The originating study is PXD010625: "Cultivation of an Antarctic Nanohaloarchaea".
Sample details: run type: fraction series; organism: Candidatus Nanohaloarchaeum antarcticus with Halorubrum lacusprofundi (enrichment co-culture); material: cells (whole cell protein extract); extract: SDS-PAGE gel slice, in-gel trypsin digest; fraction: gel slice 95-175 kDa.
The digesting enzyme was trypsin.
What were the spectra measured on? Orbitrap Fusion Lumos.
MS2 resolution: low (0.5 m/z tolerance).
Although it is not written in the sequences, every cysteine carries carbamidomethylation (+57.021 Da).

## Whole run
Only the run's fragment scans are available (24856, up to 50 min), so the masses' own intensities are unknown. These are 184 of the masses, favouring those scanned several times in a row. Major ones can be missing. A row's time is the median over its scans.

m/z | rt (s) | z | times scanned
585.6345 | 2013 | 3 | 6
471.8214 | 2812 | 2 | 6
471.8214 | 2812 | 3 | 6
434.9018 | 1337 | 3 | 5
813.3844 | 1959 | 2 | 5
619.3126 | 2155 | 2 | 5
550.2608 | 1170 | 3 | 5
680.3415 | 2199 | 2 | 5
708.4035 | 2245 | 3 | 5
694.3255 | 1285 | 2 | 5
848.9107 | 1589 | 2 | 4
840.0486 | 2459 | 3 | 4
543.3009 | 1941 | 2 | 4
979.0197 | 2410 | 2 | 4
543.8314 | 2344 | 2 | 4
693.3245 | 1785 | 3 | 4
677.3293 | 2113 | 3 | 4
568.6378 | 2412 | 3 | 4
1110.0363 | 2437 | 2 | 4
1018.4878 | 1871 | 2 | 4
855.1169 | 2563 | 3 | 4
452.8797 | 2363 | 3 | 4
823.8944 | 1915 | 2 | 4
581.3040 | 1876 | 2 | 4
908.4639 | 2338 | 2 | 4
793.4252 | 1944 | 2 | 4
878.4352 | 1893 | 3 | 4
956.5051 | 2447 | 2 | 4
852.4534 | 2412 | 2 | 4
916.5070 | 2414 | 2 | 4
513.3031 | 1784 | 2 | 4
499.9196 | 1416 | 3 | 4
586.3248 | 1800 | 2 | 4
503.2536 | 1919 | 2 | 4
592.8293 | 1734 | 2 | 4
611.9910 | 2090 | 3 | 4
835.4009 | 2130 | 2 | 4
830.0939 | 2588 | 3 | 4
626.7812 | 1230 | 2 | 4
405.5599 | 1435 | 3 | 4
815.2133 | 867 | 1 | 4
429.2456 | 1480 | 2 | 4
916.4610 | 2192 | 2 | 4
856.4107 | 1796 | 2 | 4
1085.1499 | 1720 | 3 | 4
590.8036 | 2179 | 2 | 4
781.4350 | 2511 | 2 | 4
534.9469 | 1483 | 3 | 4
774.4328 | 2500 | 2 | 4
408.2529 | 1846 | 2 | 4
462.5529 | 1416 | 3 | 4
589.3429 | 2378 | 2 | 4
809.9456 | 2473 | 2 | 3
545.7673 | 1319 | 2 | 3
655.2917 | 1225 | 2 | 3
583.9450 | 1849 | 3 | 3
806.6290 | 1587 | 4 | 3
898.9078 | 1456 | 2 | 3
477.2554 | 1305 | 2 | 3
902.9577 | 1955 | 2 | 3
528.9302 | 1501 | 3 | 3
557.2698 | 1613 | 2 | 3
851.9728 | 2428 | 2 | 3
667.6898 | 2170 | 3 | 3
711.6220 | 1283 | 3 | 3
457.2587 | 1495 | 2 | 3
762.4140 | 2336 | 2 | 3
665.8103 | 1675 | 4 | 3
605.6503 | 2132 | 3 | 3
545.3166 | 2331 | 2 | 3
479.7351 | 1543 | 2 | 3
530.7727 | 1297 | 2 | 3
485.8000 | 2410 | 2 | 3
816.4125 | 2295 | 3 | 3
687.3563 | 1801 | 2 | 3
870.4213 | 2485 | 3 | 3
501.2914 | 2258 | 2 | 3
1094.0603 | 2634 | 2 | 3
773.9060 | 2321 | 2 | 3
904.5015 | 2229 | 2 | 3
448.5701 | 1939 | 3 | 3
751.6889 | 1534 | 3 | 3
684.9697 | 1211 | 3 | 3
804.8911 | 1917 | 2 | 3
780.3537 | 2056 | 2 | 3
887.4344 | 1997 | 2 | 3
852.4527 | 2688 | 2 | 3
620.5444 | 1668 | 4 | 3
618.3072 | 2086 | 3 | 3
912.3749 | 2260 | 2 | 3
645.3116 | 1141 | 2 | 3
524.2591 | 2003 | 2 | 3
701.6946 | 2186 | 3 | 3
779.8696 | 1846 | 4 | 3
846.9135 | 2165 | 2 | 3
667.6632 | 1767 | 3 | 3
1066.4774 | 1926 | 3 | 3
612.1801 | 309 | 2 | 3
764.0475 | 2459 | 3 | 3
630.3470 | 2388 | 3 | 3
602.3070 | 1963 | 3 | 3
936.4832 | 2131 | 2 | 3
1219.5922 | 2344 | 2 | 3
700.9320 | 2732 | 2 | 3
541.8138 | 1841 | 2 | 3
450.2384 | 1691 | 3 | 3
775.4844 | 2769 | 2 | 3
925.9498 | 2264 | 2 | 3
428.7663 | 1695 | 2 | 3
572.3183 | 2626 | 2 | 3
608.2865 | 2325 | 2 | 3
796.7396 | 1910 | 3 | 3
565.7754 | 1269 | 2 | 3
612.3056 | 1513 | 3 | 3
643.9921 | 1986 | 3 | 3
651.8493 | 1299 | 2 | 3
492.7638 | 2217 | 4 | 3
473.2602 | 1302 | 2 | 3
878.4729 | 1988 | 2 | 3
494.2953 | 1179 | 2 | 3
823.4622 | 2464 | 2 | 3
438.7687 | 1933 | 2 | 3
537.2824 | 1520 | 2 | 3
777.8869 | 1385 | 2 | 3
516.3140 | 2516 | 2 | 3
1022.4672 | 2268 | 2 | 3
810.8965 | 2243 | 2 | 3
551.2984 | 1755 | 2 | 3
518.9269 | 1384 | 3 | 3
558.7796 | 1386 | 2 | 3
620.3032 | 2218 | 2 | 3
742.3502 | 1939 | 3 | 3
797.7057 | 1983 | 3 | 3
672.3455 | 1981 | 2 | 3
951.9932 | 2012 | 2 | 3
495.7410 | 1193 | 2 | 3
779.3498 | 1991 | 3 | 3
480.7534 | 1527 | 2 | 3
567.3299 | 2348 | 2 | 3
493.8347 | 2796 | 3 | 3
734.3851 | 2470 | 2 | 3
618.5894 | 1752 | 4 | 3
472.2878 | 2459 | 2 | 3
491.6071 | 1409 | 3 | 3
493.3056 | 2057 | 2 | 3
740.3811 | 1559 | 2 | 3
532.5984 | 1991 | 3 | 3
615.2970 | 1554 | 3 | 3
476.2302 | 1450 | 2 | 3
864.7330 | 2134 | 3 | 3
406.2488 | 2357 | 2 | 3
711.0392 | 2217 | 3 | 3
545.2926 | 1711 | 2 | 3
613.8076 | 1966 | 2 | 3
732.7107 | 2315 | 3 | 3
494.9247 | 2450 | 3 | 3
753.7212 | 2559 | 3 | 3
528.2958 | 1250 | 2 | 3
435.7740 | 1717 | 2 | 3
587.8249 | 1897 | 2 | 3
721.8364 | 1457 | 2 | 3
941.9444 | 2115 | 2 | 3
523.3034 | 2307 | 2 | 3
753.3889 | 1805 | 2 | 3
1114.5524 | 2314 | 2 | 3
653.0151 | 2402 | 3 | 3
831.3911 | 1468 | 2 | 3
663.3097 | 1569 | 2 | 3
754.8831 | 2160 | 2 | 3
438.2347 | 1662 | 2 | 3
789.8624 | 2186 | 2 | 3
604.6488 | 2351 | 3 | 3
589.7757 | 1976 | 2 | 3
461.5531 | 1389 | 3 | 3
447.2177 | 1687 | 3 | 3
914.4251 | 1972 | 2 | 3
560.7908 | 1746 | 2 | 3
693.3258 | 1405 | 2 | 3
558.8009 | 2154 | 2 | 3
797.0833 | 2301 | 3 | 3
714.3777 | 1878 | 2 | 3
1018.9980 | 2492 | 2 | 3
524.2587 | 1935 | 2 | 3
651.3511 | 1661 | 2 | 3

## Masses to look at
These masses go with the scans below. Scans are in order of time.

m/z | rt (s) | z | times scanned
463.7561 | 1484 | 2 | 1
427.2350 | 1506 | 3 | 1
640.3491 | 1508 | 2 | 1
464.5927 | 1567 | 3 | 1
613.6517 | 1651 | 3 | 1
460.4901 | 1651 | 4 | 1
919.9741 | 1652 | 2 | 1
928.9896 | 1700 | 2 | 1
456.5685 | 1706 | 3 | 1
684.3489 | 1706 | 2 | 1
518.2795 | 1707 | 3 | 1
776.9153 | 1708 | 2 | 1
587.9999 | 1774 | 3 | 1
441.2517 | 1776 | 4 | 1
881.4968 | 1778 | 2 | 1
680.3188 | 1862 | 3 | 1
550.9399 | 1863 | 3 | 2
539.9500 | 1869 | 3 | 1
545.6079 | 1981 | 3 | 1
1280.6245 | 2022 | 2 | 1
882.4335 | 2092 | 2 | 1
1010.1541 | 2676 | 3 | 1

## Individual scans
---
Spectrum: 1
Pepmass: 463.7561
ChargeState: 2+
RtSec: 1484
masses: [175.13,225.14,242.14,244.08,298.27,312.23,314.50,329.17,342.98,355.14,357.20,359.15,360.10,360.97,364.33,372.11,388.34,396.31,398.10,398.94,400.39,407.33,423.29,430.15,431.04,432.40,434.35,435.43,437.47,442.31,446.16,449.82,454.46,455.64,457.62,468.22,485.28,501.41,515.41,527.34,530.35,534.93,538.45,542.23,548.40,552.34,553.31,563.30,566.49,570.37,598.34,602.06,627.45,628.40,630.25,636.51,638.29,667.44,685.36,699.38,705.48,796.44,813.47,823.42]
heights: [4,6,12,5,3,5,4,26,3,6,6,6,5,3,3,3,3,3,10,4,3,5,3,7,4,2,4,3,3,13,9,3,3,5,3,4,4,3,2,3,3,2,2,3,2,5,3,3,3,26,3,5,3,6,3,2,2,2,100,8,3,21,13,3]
Best match: LQDQLPGR (0.95)
Peak annotations: 175.13 y1, 225.14 b2-NH3, 242.14 b2, 312.23 y3-NH3, 329.17 y3 or a3, 357.20 b3, 442.31 y4, 468.22 b4-NH3, 485.28 b4, 570.37 y5, 598.34 b5, 685.36 y6, 796.44 y7-NH3, 813.47 y7

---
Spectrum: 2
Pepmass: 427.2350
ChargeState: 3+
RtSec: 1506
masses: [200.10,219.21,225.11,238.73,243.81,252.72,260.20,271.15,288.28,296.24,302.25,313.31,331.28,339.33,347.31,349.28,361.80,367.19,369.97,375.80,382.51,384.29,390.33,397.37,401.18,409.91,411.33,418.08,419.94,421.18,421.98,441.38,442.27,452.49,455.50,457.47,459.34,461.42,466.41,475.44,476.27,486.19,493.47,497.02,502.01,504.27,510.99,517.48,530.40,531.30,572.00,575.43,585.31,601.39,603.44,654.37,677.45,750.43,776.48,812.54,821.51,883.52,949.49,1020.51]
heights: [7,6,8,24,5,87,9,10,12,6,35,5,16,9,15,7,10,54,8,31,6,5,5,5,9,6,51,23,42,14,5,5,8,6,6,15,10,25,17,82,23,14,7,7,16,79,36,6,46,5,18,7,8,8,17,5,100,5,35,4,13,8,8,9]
Best match: HSAAHVFAQALK (0.99)
Peak annotations: 225.11 b2, 252.72 b5^2+, 260.20 y2, 296.24 b3, 302.25 b6^2+, 313.31 y3-H2O, 331.28 y3, 339.33 y6^2+, 349.28 b4-H2O, 367.19 b4, 375.80 b7^2+, 411.33 b8^2+, 441.38 y4-H2O, 442.27 y4-NH3, 457.47 y8^2+, 459.34 y4, 466.41 b9-H2O^2+, 475.44 b9^2+, 486.19 b5-H2O, 502.01 b10-H2O^2+, 504.27 b5, 510.99 b10^2+, 530.40 y5, 531.30 y5 13C, 572.00 y11^2+, 585.31 b6-H2O, 603.44 b6, 677.45 y6, 750.43 b7, 776.48 y7, 821.51 b8, 949.49 b9, 1020.51 b10

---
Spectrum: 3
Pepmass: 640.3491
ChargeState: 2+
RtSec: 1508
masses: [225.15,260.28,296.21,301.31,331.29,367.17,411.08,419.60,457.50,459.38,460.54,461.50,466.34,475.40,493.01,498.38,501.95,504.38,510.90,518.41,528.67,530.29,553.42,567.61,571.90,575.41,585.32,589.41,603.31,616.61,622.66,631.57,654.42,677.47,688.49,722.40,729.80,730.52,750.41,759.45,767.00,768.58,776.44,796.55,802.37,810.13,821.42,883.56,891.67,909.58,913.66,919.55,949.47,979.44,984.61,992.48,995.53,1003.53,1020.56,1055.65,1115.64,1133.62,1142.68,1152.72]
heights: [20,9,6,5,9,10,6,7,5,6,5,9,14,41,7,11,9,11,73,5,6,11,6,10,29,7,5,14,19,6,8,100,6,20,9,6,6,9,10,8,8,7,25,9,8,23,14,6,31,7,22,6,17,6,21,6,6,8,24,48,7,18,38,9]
Same neutral mass as scan 2, at another charge and at about the same time. Recurring here: that scan's y2, y3, y4, y5, y6, y7, y8^2+ and y11^2+.
Best match: HSAAHVFAQALK (0.99)
Peak annotations: 225.15 b2, 260.28 y2, 296.21 b3, 331.29 y3, 367.17 b4, 457.50 y8^2+, 459.38 y4, 475.40 b9^2+, 493.01 y9^2+, 504.38 b5, 510.90 b10^2+, 530.29 y5, 571.90 y11^2+, 575.41 a6, 585.32 b6-H2O, 603.31 b6, 631.57 precursor-H2O^2+, 677.47 y6, 722.40 a7, 750.41 b7, 759.45 y7-NH3, 776.44 y7, 821.42 b8, 913.66 y8, 949.47 b9, 984.61 y9, 1003.53 b10-NH3, 1020.56 b10, 1055.65 y10, 1115.64 b11-H2O, 1133.62 b11, 1142.68 y11

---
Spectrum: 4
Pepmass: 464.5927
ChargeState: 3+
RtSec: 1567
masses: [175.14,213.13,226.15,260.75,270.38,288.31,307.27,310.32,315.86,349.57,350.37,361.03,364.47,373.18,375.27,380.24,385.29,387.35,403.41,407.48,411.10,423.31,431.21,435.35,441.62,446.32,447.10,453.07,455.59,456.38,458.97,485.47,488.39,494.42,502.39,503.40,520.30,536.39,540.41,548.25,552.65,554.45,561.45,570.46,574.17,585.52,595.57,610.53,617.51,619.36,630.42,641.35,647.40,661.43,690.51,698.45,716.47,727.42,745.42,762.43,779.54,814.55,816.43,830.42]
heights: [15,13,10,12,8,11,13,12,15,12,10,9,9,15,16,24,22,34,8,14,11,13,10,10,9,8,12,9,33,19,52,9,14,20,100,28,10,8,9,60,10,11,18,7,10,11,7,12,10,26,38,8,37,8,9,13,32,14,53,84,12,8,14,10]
Best match: LRDYVDKDVLR (0.99)
Peak annotations: 175.14 y1, 288.31 y2, 385.29 b3, 387.35 y3, 458.97 precursor-H2O^3+, 494.42 b8-H2O^2+, 502.39 y4, 520.30 a4, 548.25 b4, 630.42 y5, 647.40 b5, 745.42 y6, 762.43 b6

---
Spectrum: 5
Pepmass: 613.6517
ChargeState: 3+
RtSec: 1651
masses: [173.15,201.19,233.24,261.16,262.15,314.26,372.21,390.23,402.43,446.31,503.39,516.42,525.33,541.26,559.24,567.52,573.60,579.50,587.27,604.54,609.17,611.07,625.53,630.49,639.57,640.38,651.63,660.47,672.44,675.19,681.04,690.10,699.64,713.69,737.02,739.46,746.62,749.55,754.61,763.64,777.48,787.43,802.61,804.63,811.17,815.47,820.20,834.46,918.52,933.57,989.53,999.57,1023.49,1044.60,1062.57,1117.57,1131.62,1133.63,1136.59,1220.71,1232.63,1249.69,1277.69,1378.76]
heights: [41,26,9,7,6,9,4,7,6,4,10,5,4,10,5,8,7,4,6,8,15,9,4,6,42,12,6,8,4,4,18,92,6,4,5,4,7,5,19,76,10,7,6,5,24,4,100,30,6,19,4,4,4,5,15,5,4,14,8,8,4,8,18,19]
Best match: TVLFTGSAEVGHHIQDK (0.99)
Peak annotations: 173.15 a2, 201.19 b2, 314.26 b3, 372.21 y3-H2O, 390.23 y3, 503.39 y4 or b10^2+, 567.52 y10^2+, 611.07 y11^2+, 630.49 y12-H2O^2+, 639.57 y12^2+, 640.38 y5, 681.04 y13-H2O^2+, 690.10 y13^2+, 754.61 y14-H2O^2+, 763.64 y14^2+, 777.48 y6 or b8, 811.17 y15-H2O^2+, 820.20 y15^2+, 834.46 y7, 933.57 y8, 1062.57 y9 or b11, 1133.63 y10, 1220.71 y11, 1277.69 y12, 1378.76 y13

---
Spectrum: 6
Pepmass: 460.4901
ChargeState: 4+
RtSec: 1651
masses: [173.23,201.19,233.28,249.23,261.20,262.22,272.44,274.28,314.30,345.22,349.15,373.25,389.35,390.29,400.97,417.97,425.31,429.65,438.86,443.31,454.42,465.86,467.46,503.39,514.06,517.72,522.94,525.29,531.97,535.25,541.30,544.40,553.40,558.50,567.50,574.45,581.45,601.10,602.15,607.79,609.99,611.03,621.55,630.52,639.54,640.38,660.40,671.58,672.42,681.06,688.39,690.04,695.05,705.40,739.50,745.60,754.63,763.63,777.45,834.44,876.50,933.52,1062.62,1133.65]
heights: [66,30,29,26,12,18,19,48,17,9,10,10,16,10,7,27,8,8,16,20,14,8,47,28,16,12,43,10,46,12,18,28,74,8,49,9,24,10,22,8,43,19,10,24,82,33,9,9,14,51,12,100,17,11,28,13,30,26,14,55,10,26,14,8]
Same neutral mass as scan 5, at another charge and at about the same time. The peaks in common include that scan's y5, y7, y8, y10, y10^2+, y12^2+, y13^2+ and y14^2+.
Best match: TVLFTGSAEVGHHIQDK (0.99)
Peak annotations: 173.23 a2, 201.19 b2, 262.22 y2, 314.30 b3, 373.25 y3-NH3, 389.35 b8^2+ or y6^2+, 417.97 y7^2+, 443.31 b4-H2O, 467.46 y8^2+, 503.39 y4 or b10^2+, 522.94 b11-H2O^2+ or y9-H2O^2+, 531.97 y9^2+ or b11^2+, 544.40 b5-H2O, 558.50 y10-H2O^2+, 567.50 y10^2+, 630.52 y12-H2O^2+, 639.54 y12^2+, 640.38 y5, 688.39 b7-H2O, 690.04 y13^2+, 763.63 y14^2+, 777.45 y6 or b8, 834.44 y7, 933.52 y8, 1062.62 b11 or y9, 1133.65 y10

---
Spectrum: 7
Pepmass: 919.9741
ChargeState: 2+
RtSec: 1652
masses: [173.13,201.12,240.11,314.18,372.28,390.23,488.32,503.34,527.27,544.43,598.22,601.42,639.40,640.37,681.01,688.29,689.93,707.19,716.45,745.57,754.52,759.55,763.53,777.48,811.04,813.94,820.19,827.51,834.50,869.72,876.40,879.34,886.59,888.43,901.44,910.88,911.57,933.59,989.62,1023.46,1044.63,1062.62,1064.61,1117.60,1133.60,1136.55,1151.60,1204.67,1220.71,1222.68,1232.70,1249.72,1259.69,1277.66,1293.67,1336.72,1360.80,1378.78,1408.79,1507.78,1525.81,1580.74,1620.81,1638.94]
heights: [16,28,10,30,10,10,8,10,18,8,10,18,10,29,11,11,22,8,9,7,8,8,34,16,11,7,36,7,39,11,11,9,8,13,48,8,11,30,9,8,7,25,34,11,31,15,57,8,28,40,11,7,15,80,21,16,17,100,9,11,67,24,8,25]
Same neutral mass as scan 5, at another charge and at about the same time. Shared peaks include scan 5's y10, y11, y12, y12^2+, y13, y13^2+, y14^2+ and y15^2+.
Best match: TVLFTGSAEVGHHIQDK (0.99)
Peak annotations: 173.13 a2, 201.12 b2, 314.18 b3, 372.28 y3-H2O, 390.23 y3, 503.34 y4, 544.43 b5-H2O, 601.42 b6-H2O, 639.40 y12^2+, 640.37 y5, 681.01 y13-H2O^2+, 689.93 y13^2+, 754.52 y14-H2O^2+, 759.55 b8-H2O or y6-H2O, 763.53 y14^2+, 777.48 y6 or b8, 811.04 y15-H2O^2+, 820.19 y15^2+, 834.50 y7, 869.72 y16^2+, 888.43 b9-H2O, 910.88 precursor-H2O^2+, 933.59 y8, 1062.62 y9 or b11, 1133.60 y10, 1220.71 y11, 1259.69 y12-H2O, 1277.66 y12, 1336.72 b13, 1360.80 y13-H2O, 1378.78 y13, 1507.78 y14-H2O, 1525.81 y14, 1620.81 y15-H2O, 1638.94 y15

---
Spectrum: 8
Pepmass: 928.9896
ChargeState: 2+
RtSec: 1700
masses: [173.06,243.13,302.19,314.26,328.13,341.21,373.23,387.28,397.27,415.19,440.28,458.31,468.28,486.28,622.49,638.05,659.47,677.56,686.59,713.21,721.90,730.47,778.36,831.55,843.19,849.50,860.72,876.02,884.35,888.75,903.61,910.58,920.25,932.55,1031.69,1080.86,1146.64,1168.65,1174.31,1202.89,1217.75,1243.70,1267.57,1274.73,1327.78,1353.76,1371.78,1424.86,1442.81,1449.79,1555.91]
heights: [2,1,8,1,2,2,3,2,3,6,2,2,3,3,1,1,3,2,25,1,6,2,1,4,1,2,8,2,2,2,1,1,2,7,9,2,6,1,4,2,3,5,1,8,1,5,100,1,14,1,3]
Best match: TAELAPGADVTTAGLREGK (0.99)
Peak annotations: 173.06 b2, 302.19 b3, 397.27 b4-H2O, 415.19 b4, 468.28 b5-H2O, 486.28 b5, 659.47 y6, 677.56 y14-H2O^2+, 686.59 y14^2+, 721.90 y15^2+, 730.47 y7, 831.55 y8, 920.25 precursor-H2O^2+, 932.55 y9, 1031.69 y10, 1146.64 y11, 1217.75 y12, 1274.73 y13, 1353.76 y14-H2O, 1371.78 y14, 1442.81 y15, 1555.91 y16

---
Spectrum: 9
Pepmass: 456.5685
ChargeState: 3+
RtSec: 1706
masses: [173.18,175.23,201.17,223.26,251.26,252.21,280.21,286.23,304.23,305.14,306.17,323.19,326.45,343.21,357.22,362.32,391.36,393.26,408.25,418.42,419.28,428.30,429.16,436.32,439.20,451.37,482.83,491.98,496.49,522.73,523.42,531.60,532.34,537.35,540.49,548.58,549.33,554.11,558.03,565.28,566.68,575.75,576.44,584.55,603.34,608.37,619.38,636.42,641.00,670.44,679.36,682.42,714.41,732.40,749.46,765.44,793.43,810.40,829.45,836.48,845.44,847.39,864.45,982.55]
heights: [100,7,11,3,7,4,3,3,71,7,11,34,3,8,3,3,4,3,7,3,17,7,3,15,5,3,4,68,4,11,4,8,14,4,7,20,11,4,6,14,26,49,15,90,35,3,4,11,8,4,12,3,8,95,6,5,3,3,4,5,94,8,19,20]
Best match: SIANHLEALDER (0.99)
Peak annotations: 173.18 a2, 175.23 y1, 201.17 b2, 286.23 y2-H2O, 304.23 y2, 419.28 y3, 491.98 y8^2+, 523.42 b5, 532.34 y4, 548.58 y9^2+, 584.55 y10^2+, 603.34 y5, 619.38 b6-NH3, 636.42 b6, 641.00 y11^2+, 714.41 y6-H2O, 732.40 y6, 765.44 b7, 836.48 b8, 845.44 y7, 982.55 y8

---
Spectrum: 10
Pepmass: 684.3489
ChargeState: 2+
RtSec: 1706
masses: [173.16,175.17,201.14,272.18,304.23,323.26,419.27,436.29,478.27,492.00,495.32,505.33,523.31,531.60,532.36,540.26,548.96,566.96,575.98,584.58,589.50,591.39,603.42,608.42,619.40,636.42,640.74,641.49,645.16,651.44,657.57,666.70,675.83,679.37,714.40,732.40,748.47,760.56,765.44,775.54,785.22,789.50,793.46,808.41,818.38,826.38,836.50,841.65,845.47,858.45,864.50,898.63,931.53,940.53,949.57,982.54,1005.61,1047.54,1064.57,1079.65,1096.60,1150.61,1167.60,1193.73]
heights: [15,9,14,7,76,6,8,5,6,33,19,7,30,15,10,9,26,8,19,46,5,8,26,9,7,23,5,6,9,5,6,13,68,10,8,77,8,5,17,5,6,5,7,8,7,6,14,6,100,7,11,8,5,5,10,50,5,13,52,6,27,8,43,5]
The same neutral mass as scan 9, at another charge and at about the same time. Shared peaks include scan 9's y4, y5, y6, y7, y8, y8^2+, y9^2+ and y10^2+.
Best match: SIANHLEALDER (0.99)
Peak annotations: 173.16 a2, 175.17 y1, 201.14 b2, 272.18 b3, 304.23 y2, 419.27 y3, 492.00 y8^2+, 495.32 a5, 505.33 b5-H2O, 523.31 b5, 532.36 y4, 548.96 y9^2+, 584.58 y10^2+, 603.42 y5, 608.42 a6, 619.40 b6-NH3, 636.42 b6, 675.83 precursor-H2O^2+, 714.40 y6-H2O, 732.40 y6, 748.47 b7-NH3, 765.44 b7, 808.41 a8, 818.38 b8-H2O, 836.50 b8, 845.47 y7, 931.53 b9-H2O, 949.57 b9, 982.54 y8, 1047.54 b10-NH3, 1064.57 b10, 1079.65 y9-NH3, 1096.60 y9, 1150.61 y10-NH3, 1167.60 y10, 1193.73 b11

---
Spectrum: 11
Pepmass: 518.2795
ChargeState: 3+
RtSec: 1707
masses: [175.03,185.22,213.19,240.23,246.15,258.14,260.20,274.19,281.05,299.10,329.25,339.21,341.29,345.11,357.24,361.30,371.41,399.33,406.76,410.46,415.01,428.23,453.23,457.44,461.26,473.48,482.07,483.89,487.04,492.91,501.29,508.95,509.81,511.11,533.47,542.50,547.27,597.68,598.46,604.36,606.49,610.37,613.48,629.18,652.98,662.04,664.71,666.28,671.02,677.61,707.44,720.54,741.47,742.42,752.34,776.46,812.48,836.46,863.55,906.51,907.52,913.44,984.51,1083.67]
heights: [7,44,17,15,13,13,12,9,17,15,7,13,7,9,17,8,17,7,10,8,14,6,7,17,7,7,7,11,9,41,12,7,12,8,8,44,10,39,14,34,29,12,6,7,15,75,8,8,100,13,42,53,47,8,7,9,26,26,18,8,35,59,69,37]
Best match: IVEQVATAHGWSVR (0.99)
Peak annotations: 175.03 y1, 185.22 a2, 213.19 b2, 274.19 y2, 361.30 y3, 371.41 b7^2+ or y6^2+, 406.76 y7^2+ or b8^2+, 453.23 b4-NH3, 457.44 y8^2+, 483.89 y9-H2O^2+, 492.91 y9^2+, 533.47 y10-H2O^2+, 542.50 y10^2+, 547.27 y4, 604.36 y5, 606.49 y11^2+, 662.04 y12-H2O^2+, 671.02 y12^2+, 720.54 y13^2+, 741.47 y6 or b7, 812.48 y7 or b8, 913.44 y8, 984.51 y9, 1083.67 y10

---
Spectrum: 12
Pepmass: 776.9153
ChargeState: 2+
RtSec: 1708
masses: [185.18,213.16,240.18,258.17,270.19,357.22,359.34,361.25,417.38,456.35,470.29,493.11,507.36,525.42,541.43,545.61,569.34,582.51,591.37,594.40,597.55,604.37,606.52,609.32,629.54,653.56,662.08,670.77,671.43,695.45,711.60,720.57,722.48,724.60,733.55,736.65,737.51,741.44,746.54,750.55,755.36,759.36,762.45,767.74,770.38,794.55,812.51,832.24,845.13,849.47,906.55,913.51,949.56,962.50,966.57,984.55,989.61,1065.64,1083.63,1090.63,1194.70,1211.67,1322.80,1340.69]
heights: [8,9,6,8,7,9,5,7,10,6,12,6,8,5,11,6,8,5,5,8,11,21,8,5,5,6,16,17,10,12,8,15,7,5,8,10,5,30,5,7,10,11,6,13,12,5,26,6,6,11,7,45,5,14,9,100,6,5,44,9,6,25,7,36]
Same neutral mass as scan 11, at another charge and at about the same time. Shared peaks include scan 11's y3, y5, y8, y9, y10, y11^2+, y12^2+ and y13^2+.
Best match: IVEQVATAHGWSVR (0.99)
Peak annotations: 185.18 a2, 213.16 b2, 361.25 y3, 470.29 b4, 541.43 a5, 569.34 b5, 604.37 y5, 606.52 y11^2+, 662.08 y12-H2O^2+, 670.77 y12^2+, 711.60 y13-H2O^2+, 720.57 y13^2+, 741.44 y6 or b7, 767.74 precursor-H2O^2+, 812.51 y7 or b8, 913.51 y8, 949.56 b9, 966.57 y9-H2O, 984.55 y9, 989.61 b10-NH3, 1065.64 y10-H2O, 1083.63 y10, 1194.70 y11-NH3, 1211.67 y11, 1322.80 y12-H2O, 1340.69 y12

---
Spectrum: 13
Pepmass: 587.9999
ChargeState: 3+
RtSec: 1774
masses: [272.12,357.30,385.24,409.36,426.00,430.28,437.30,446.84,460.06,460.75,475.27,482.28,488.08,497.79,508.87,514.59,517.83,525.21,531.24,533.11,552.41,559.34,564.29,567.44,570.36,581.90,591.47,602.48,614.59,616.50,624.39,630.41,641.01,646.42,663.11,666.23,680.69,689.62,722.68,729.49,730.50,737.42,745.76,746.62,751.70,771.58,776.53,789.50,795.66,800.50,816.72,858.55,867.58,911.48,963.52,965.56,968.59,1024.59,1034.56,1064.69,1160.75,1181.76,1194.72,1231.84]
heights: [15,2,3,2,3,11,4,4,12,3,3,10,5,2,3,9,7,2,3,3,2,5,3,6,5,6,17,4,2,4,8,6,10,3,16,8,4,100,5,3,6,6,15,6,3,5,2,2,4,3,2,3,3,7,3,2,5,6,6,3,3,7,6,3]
Best match: GDVLPVGGVTHKIEAAAK (0.99)
Peak annotations: 272.12 b3, 385.24 b4, 460.06 y14^3+, 482.28 b5, 591.47 y12^2+, 602.48 y6, 641.01 y13^2+, 689.62 y14^2+, 730.50 y7, 745.76 y15^2+, 795.66 y16^2+, 867.58 y8, 968.59 y9, 1160.75 b12, 1181.76 y12

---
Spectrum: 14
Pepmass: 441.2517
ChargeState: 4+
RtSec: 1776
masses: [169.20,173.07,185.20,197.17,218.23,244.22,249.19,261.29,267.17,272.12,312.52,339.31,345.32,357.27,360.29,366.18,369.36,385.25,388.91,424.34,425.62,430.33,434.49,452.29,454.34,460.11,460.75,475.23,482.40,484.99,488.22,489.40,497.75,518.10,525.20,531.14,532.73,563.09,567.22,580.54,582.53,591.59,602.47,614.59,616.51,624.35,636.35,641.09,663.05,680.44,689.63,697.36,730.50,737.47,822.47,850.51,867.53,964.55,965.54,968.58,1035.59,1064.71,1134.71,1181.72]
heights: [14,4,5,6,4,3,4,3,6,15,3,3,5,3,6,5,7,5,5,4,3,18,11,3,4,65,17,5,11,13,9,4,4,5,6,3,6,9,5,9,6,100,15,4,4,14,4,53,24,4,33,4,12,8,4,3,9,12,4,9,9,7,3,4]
Same neutral mass as scan 13, at another charge and at about the same time. The peaks in common include scan 13's y7, y8, y9, y12, y12^2+, y13^2+, y14^2+ and y14^3+.
Best match: GDVLPVGGVTHKIEAAAK (0.99)
Peak annotations: 173.07 b2, 218.23 y2, 244.22 a3, 272.12 b3, 360.29 y4, 385.25 b4, 434.49 y8^2+, 460.11 y14^3+, 482.40 b5, 484.99 y9^2+, 563.09 y11^2+, 591.59 y12^2+, 602.47 y6, 641.09 y13^2+, 680.44 y14-H2O^2+, 689.63 y14^2+, 730.50 y7, 850.51 y8-NH3, 867.53 y8, 968.58 y9, 1181.72 y12

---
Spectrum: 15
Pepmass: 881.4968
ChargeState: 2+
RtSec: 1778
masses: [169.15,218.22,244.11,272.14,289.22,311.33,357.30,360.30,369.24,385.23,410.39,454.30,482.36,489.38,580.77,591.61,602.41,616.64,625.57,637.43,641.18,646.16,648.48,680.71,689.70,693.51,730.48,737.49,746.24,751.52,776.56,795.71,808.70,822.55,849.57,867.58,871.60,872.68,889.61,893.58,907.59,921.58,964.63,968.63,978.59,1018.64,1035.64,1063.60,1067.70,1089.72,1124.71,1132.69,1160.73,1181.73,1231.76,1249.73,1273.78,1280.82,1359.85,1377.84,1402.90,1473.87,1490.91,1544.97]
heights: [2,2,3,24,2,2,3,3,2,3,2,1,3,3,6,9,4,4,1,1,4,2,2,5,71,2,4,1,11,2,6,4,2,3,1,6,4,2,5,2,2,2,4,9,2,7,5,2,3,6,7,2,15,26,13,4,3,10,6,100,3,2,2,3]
Same neutral mass as scan 13, in a different charge state and at about the same time. The peaks in common include that scan's y7, y8, y9, y12, y12^2+, y14^2+, y15^2+ and y16^2+.
Best match: GDVLPVGGVTHKIEAAAK (0.99)
Peak annotations: 218.22 y2, 244.11 a3, 272.14 b3, 289.22 y3, 357.30 a4, 360.30 y4, 385.23 b4, 482.36 b5, 489.38 y5, 591.61 y12^2+, 602.41 y6, 689.70 y14^2+, 730.48 y7, 746.24 y15^2+, 776.56 b9-H2O, 795.71 y16^2+, 867.58 y8, 968.63 y9, 1067.70 y10, 1124.71 y11, 1160.73 b12, 1181.73 y12, 1273.78 b13, 1280.82 y13, 1359.85 y14-H2O, 1377.84 y14, 1402.90 b14, 1544.97 b16

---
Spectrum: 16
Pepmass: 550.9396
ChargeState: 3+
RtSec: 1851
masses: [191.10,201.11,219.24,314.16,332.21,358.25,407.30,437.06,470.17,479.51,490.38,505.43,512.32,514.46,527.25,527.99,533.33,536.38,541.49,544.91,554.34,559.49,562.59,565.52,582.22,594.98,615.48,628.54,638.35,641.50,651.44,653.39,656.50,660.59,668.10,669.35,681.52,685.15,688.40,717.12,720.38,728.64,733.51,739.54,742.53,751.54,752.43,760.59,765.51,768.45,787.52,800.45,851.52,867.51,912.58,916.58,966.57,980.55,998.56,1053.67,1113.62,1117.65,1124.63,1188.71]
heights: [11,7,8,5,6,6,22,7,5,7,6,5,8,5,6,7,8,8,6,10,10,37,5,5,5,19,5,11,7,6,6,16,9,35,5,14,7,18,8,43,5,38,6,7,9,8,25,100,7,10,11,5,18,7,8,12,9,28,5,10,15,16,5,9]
Best match: MSIMAHEVVVM[+15.9949]PYK (0.99)
Peak annotations: 191.10 a2, 201.11 b2-H2O, 219.24 b2, 314.16 b3-H2O, 332.21 b3, 407.30 y3, 536.38 y4-H2O, 544.91 precursor-H2O^3+, 554.34 y4, 559.49 y9^2+, 594.98 y10^2+, 651.44 y11-H2O^2+, 653.39 y5, 660.59 y11^2+, 717.12 y12^2+, 751.54 y13-H2O^2+, 752.43 y6, 760.59 y13^2+, 800.45 b7, 851.52 y7, 980.55 y8, 998.56 b9, 1117.65 y9, 1188.71 y10

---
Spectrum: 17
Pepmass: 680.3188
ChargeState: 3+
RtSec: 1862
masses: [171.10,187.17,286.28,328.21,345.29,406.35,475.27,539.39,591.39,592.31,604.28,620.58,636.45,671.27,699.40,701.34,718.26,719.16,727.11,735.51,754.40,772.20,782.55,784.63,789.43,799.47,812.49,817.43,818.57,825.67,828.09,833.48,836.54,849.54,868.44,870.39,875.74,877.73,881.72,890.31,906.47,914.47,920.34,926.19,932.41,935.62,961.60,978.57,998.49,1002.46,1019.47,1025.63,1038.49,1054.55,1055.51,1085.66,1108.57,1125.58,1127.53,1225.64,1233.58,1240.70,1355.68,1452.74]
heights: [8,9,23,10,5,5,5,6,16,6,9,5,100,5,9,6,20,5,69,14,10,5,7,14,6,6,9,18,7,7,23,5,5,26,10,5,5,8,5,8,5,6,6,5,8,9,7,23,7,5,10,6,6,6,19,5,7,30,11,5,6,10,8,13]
Best match: GIDVSDPDDFENVPGHGIR (0.99)
Peak annotations: 171.10 b2, 286.28 b3, 328.21 y3-NH3, 345.29 y3, 539.39 y5, 636.45 y6, 727.11 y13^2+, 735.51 y7, 784.63 y14^2+, 799.47 b8, 828.09 y15^2+, 849.54 y8, 877.73 y16^2+, 914.47 b9, 961.60 y9-NH3, 978.57 y9, 1108.57 y10-NH3, 1125.58 y10, 1240.70 y11, 1355.68 y12, 1452.74 y13

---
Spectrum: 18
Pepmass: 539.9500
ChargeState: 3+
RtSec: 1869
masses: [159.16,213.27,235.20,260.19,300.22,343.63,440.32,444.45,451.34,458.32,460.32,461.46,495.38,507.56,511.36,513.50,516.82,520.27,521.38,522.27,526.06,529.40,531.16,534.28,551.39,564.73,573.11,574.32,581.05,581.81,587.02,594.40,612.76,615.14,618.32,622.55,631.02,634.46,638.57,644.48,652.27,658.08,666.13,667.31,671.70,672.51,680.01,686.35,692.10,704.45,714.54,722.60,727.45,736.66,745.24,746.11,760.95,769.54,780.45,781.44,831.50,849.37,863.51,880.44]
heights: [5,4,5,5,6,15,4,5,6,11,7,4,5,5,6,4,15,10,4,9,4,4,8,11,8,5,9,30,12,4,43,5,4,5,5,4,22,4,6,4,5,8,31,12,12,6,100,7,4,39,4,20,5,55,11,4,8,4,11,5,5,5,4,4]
Best match: RADDATRDVTAWLK (0.90)
Peak annotations: 159.16 W immonium, 260.19 y2, 440.32 b4-H2O, 451.34 b8^2+, 458.32 b4, 511.36 b5-H2O, 529.40 b5, 534.28 precursor-H2O^3+, 551.39 b10^2+, 581.05 y10^2+, 587.02 b11^2+, 618.32 y5, 638.57 y11^2+, 680.01 b12^2+, 722.60 y13-H2O^2+, 736.66 b13^2+

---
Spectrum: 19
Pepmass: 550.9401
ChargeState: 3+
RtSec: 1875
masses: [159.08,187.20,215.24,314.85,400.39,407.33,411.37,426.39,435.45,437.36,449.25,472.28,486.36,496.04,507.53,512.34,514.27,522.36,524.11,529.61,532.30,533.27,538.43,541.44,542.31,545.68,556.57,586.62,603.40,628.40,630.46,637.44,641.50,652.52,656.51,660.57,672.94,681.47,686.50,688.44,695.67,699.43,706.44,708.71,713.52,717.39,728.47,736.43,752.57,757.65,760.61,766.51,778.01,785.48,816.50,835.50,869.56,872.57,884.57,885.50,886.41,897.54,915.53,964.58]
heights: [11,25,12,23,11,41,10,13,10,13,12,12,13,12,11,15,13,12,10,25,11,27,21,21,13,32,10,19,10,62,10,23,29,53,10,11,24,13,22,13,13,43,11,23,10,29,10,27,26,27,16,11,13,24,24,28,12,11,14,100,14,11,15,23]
Best match: M[+15.9949]SIMAHEVVVMPYK (0.85) or MSIM[+15.9949]AHEVVVMPYK (0.10)
Too few site-determining ions to place the modification firmly.
Peak annotations (top candidate): 407.33 y3, 532.30 b5-H2O, 538.43 y4, 637.44 y5, 652.52 y11^2+, 736.43 y6, 752.57 y13^2+, 816.50 b7, 835.50 y7, 915.53 b8, 964.58 y8

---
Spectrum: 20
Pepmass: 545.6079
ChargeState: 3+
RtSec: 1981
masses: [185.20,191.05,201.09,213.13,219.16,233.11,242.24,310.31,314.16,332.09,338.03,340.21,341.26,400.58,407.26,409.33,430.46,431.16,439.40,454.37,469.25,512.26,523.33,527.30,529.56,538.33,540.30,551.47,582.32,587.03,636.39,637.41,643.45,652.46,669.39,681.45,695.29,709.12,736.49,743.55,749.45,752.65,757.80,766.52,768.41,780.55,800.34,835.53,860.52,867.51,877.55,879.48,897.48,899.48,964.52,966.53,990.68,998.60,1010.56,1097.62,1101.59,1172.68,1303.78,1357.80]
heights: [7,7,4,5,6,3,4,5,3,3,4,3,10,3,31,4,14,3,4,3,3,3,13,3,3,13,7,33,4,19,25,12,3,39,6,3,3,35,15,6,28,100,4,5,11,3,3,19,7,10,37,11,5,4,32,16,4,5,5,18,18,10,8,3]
Relative to scan 16, the neutral mass is about 16.00 Da lighter. Shared peaks include scan 16's b2, b3, b7, b9 and y3. Shifted by that mass: that scan's y4 to 538.33, y5 to 637.41, y6 to 736.49, y7 to 835.53, y8 to 964.52.
Best match: MSIMAHEVVVMPYK (0.99)
Peak annotations: 191.05 a2, 201.09 b2-H2O, 219.16 b2, 310.31 y2, 314.16 b3-H2O, 332.09 b3, 407.26 y3, 538.33 y4, 551.47 y9^2+, 587.03 y10^2+, 637.41 y5, 652.46 y11^2+, 709.12 y12^2+, 736.49 y6, 743.55 y13-H2O^2+, 752.65 y13^2+, 800.34 b7, 835.53 y7, 899.48 b8, 964.52 y8, 998.60 b9, 1097.62 b10, 1101.59 y9, 1172.68 y10, 1303.78 y11

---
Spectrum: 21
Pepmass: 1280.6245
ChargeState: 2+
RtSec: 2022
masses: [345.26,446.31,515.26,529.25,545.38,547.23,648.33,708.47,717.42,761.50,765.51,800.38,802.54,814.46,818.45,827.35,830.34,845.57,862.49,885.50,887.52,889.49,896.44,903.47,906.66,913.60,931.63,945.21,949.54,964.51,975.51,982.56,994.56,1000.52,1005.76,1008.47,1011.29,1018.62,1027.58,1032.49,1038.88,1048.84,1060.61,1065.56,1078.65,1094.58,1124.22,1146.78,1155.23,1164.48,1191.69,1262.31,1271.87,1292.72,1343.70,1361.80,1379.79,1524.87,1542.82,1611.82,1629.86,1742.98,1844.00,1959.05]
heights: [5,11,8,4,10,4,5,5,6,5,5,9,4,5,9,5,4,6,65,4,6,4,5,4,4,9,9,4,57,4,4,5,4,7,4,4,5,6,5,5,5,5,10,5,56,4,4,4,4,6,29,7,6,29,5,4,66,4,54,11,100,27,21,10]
Best match: AVSQESDTLSYSTIESPGYVGTIR (0.99)
Peak annotations: 446.31 y4, 515.26 b5, 545.38 y5, 708.47 y6, 717.42 b7, 765.51 y7, 800.38 b8-H2O, 818.45 b8, 845.57 y8-NH3, 862.49 y8, 903.47 a9, 913.60 b9-H2O or y17-H2O^2+, 931.63 b9 or y9-H2O, 949.54 y9, 1000.52 b10-H2O, 1018.62 b10, 1060.61 y10-H2O, 1078.65 y10, 1164.48 b11-NH3, 1191.69 y11, 1271.87 precursor-H2O^2+, 1292.72 y12, 1361.80 y13-H2O, 1379.79 y13, 1524.87 y14-H2O, 1542.82 y14, 1611.82 b15, 1629.86 y15, 1742.98 y16, 1844.00 y17, 1959.05 y18

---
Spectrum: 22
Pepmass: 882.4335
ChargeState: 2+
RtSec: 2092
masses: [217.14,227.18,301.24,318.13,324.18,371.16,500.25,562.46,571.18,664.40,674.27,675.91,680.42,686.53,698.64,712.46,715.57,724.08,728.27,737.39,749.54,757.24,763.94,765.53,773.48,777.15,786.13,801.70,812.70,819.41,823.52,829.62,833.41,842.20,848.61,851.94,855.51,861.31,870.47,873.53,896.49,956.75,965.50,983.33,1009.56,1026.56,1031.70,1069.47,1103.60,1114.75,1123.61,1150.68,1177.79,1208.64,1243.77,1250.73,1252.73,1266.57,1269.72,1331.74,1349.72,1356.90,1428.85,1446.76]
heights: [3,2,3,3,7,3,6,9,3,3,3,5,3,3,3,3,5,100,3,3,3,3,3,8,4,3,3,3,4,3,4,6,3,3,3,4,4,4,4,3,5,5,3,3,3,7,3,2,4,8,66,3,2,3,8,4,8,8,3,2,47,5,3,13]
Best match: TDTPPEPFNTTQFIR (0.99)
Peak annotations: 217.14 b2, 318.13 b3, 562.46 y9^2+, 664.40 y5, 724.08 y12^2+, 765.53 y6, 873.53 precursor-H2O^2+, 1009.56 y8-NH3, 1026.56 y8, 1123.61 y9, 1252.73 y10, 1331.74 y11-H2O, 1349.72 y11, 1428.85 y12-H2O, 1446.76 y12

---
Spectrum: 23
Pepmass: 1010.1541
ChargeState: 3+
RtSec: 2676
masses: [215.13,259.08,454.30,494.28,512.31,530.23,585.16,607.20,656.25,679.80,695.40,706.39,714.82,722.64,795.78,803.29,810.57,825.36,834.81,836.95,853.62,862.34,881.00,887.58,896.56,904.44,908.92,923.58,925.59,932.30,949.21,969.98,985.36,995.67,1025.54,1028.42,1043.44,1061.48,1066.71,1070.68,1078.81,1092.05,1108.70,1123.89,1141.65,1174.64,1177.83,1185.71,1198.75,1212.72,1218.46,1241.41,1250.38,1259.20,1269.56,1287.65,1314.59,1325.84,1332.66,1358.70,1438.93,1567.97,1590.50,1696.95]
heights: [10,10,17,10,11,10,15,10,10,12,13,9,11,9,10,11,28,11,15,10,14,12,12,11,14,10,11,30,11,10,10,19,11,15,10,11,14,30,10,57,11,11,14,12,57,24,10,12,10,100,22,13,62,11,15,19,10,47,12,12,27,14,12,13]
Best match: EIEGTPNDEEAM[+15.9949]EELIAAFLDQIHVAK (0.99)
Peak annotations: 215.13 a2 or b4^2+, 454.30 y4, 512.31 b5-H2O, 530.23 b5, 695.40 y6, 795.78 b14^2+ or y21-H2O^3+, 810.57 y7, 908.92 b16^2+, 923.58 y8, 949.21 y17-H2O^2+, 985.36 b9, 1070.68 y9, 1141.65 y10, 1212.72 y11, 1250.38 y22^2+, 1314.59 b12-H2O, 1325.84 y12, 1332.66 b12, 1438.93 y13, 1567.97 y14, 1696.95 y15

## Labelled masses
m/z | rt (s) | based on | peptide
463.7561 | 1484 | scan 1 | LQDQLPGR
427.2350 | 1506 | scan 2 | HSAAHVFAQALK
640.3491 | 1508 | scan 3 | HSAAHVFAQALK
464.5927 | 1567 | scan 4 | LRDYVDKDVLR
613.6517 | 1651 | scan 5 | TVLFTGSAEVGHHIQDK
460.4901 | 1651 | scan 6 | TVLFTGSAEVGHHIQDK
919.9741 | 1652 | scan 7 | TVLFTGSAEVGHHIQDK
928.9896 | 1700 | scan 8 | TAELAPGADVTTAGLREGK
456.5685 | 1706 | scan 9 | SIANHLEALDER
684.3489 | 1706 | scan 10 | SIANHLEALDER
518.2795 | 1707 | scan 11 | IVEQVATAHGWSVR
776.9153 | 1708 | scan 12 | IVEQVATAHGWSVR
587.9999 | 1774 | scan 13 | GDVLPVGGVTHKIEAAAK
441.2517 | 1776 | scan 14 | GDVLPVGGVTHKIEAAAK
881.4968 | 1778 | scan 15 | GDVLPVGGVTHKIEAAAK
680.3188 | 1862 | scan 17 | GIDVSDPDDFENVPGHGIR
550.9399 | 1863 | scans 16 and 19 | MSIMAHEVVVM[+15.9949]PYK
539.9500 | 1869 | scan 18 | RADDATRDVTAWLK
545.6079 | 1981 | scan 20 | MSIMAHEVVVMPYK
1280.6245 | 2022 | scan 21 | AVSQESDTLSYSTIESPGYVGTIR
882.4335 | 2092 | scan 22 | TDTPPEPFNTTQFIR
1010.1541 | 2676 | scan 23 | EIEGTPNDEEAM[+15.9949]EELIAAFLDQIHVAK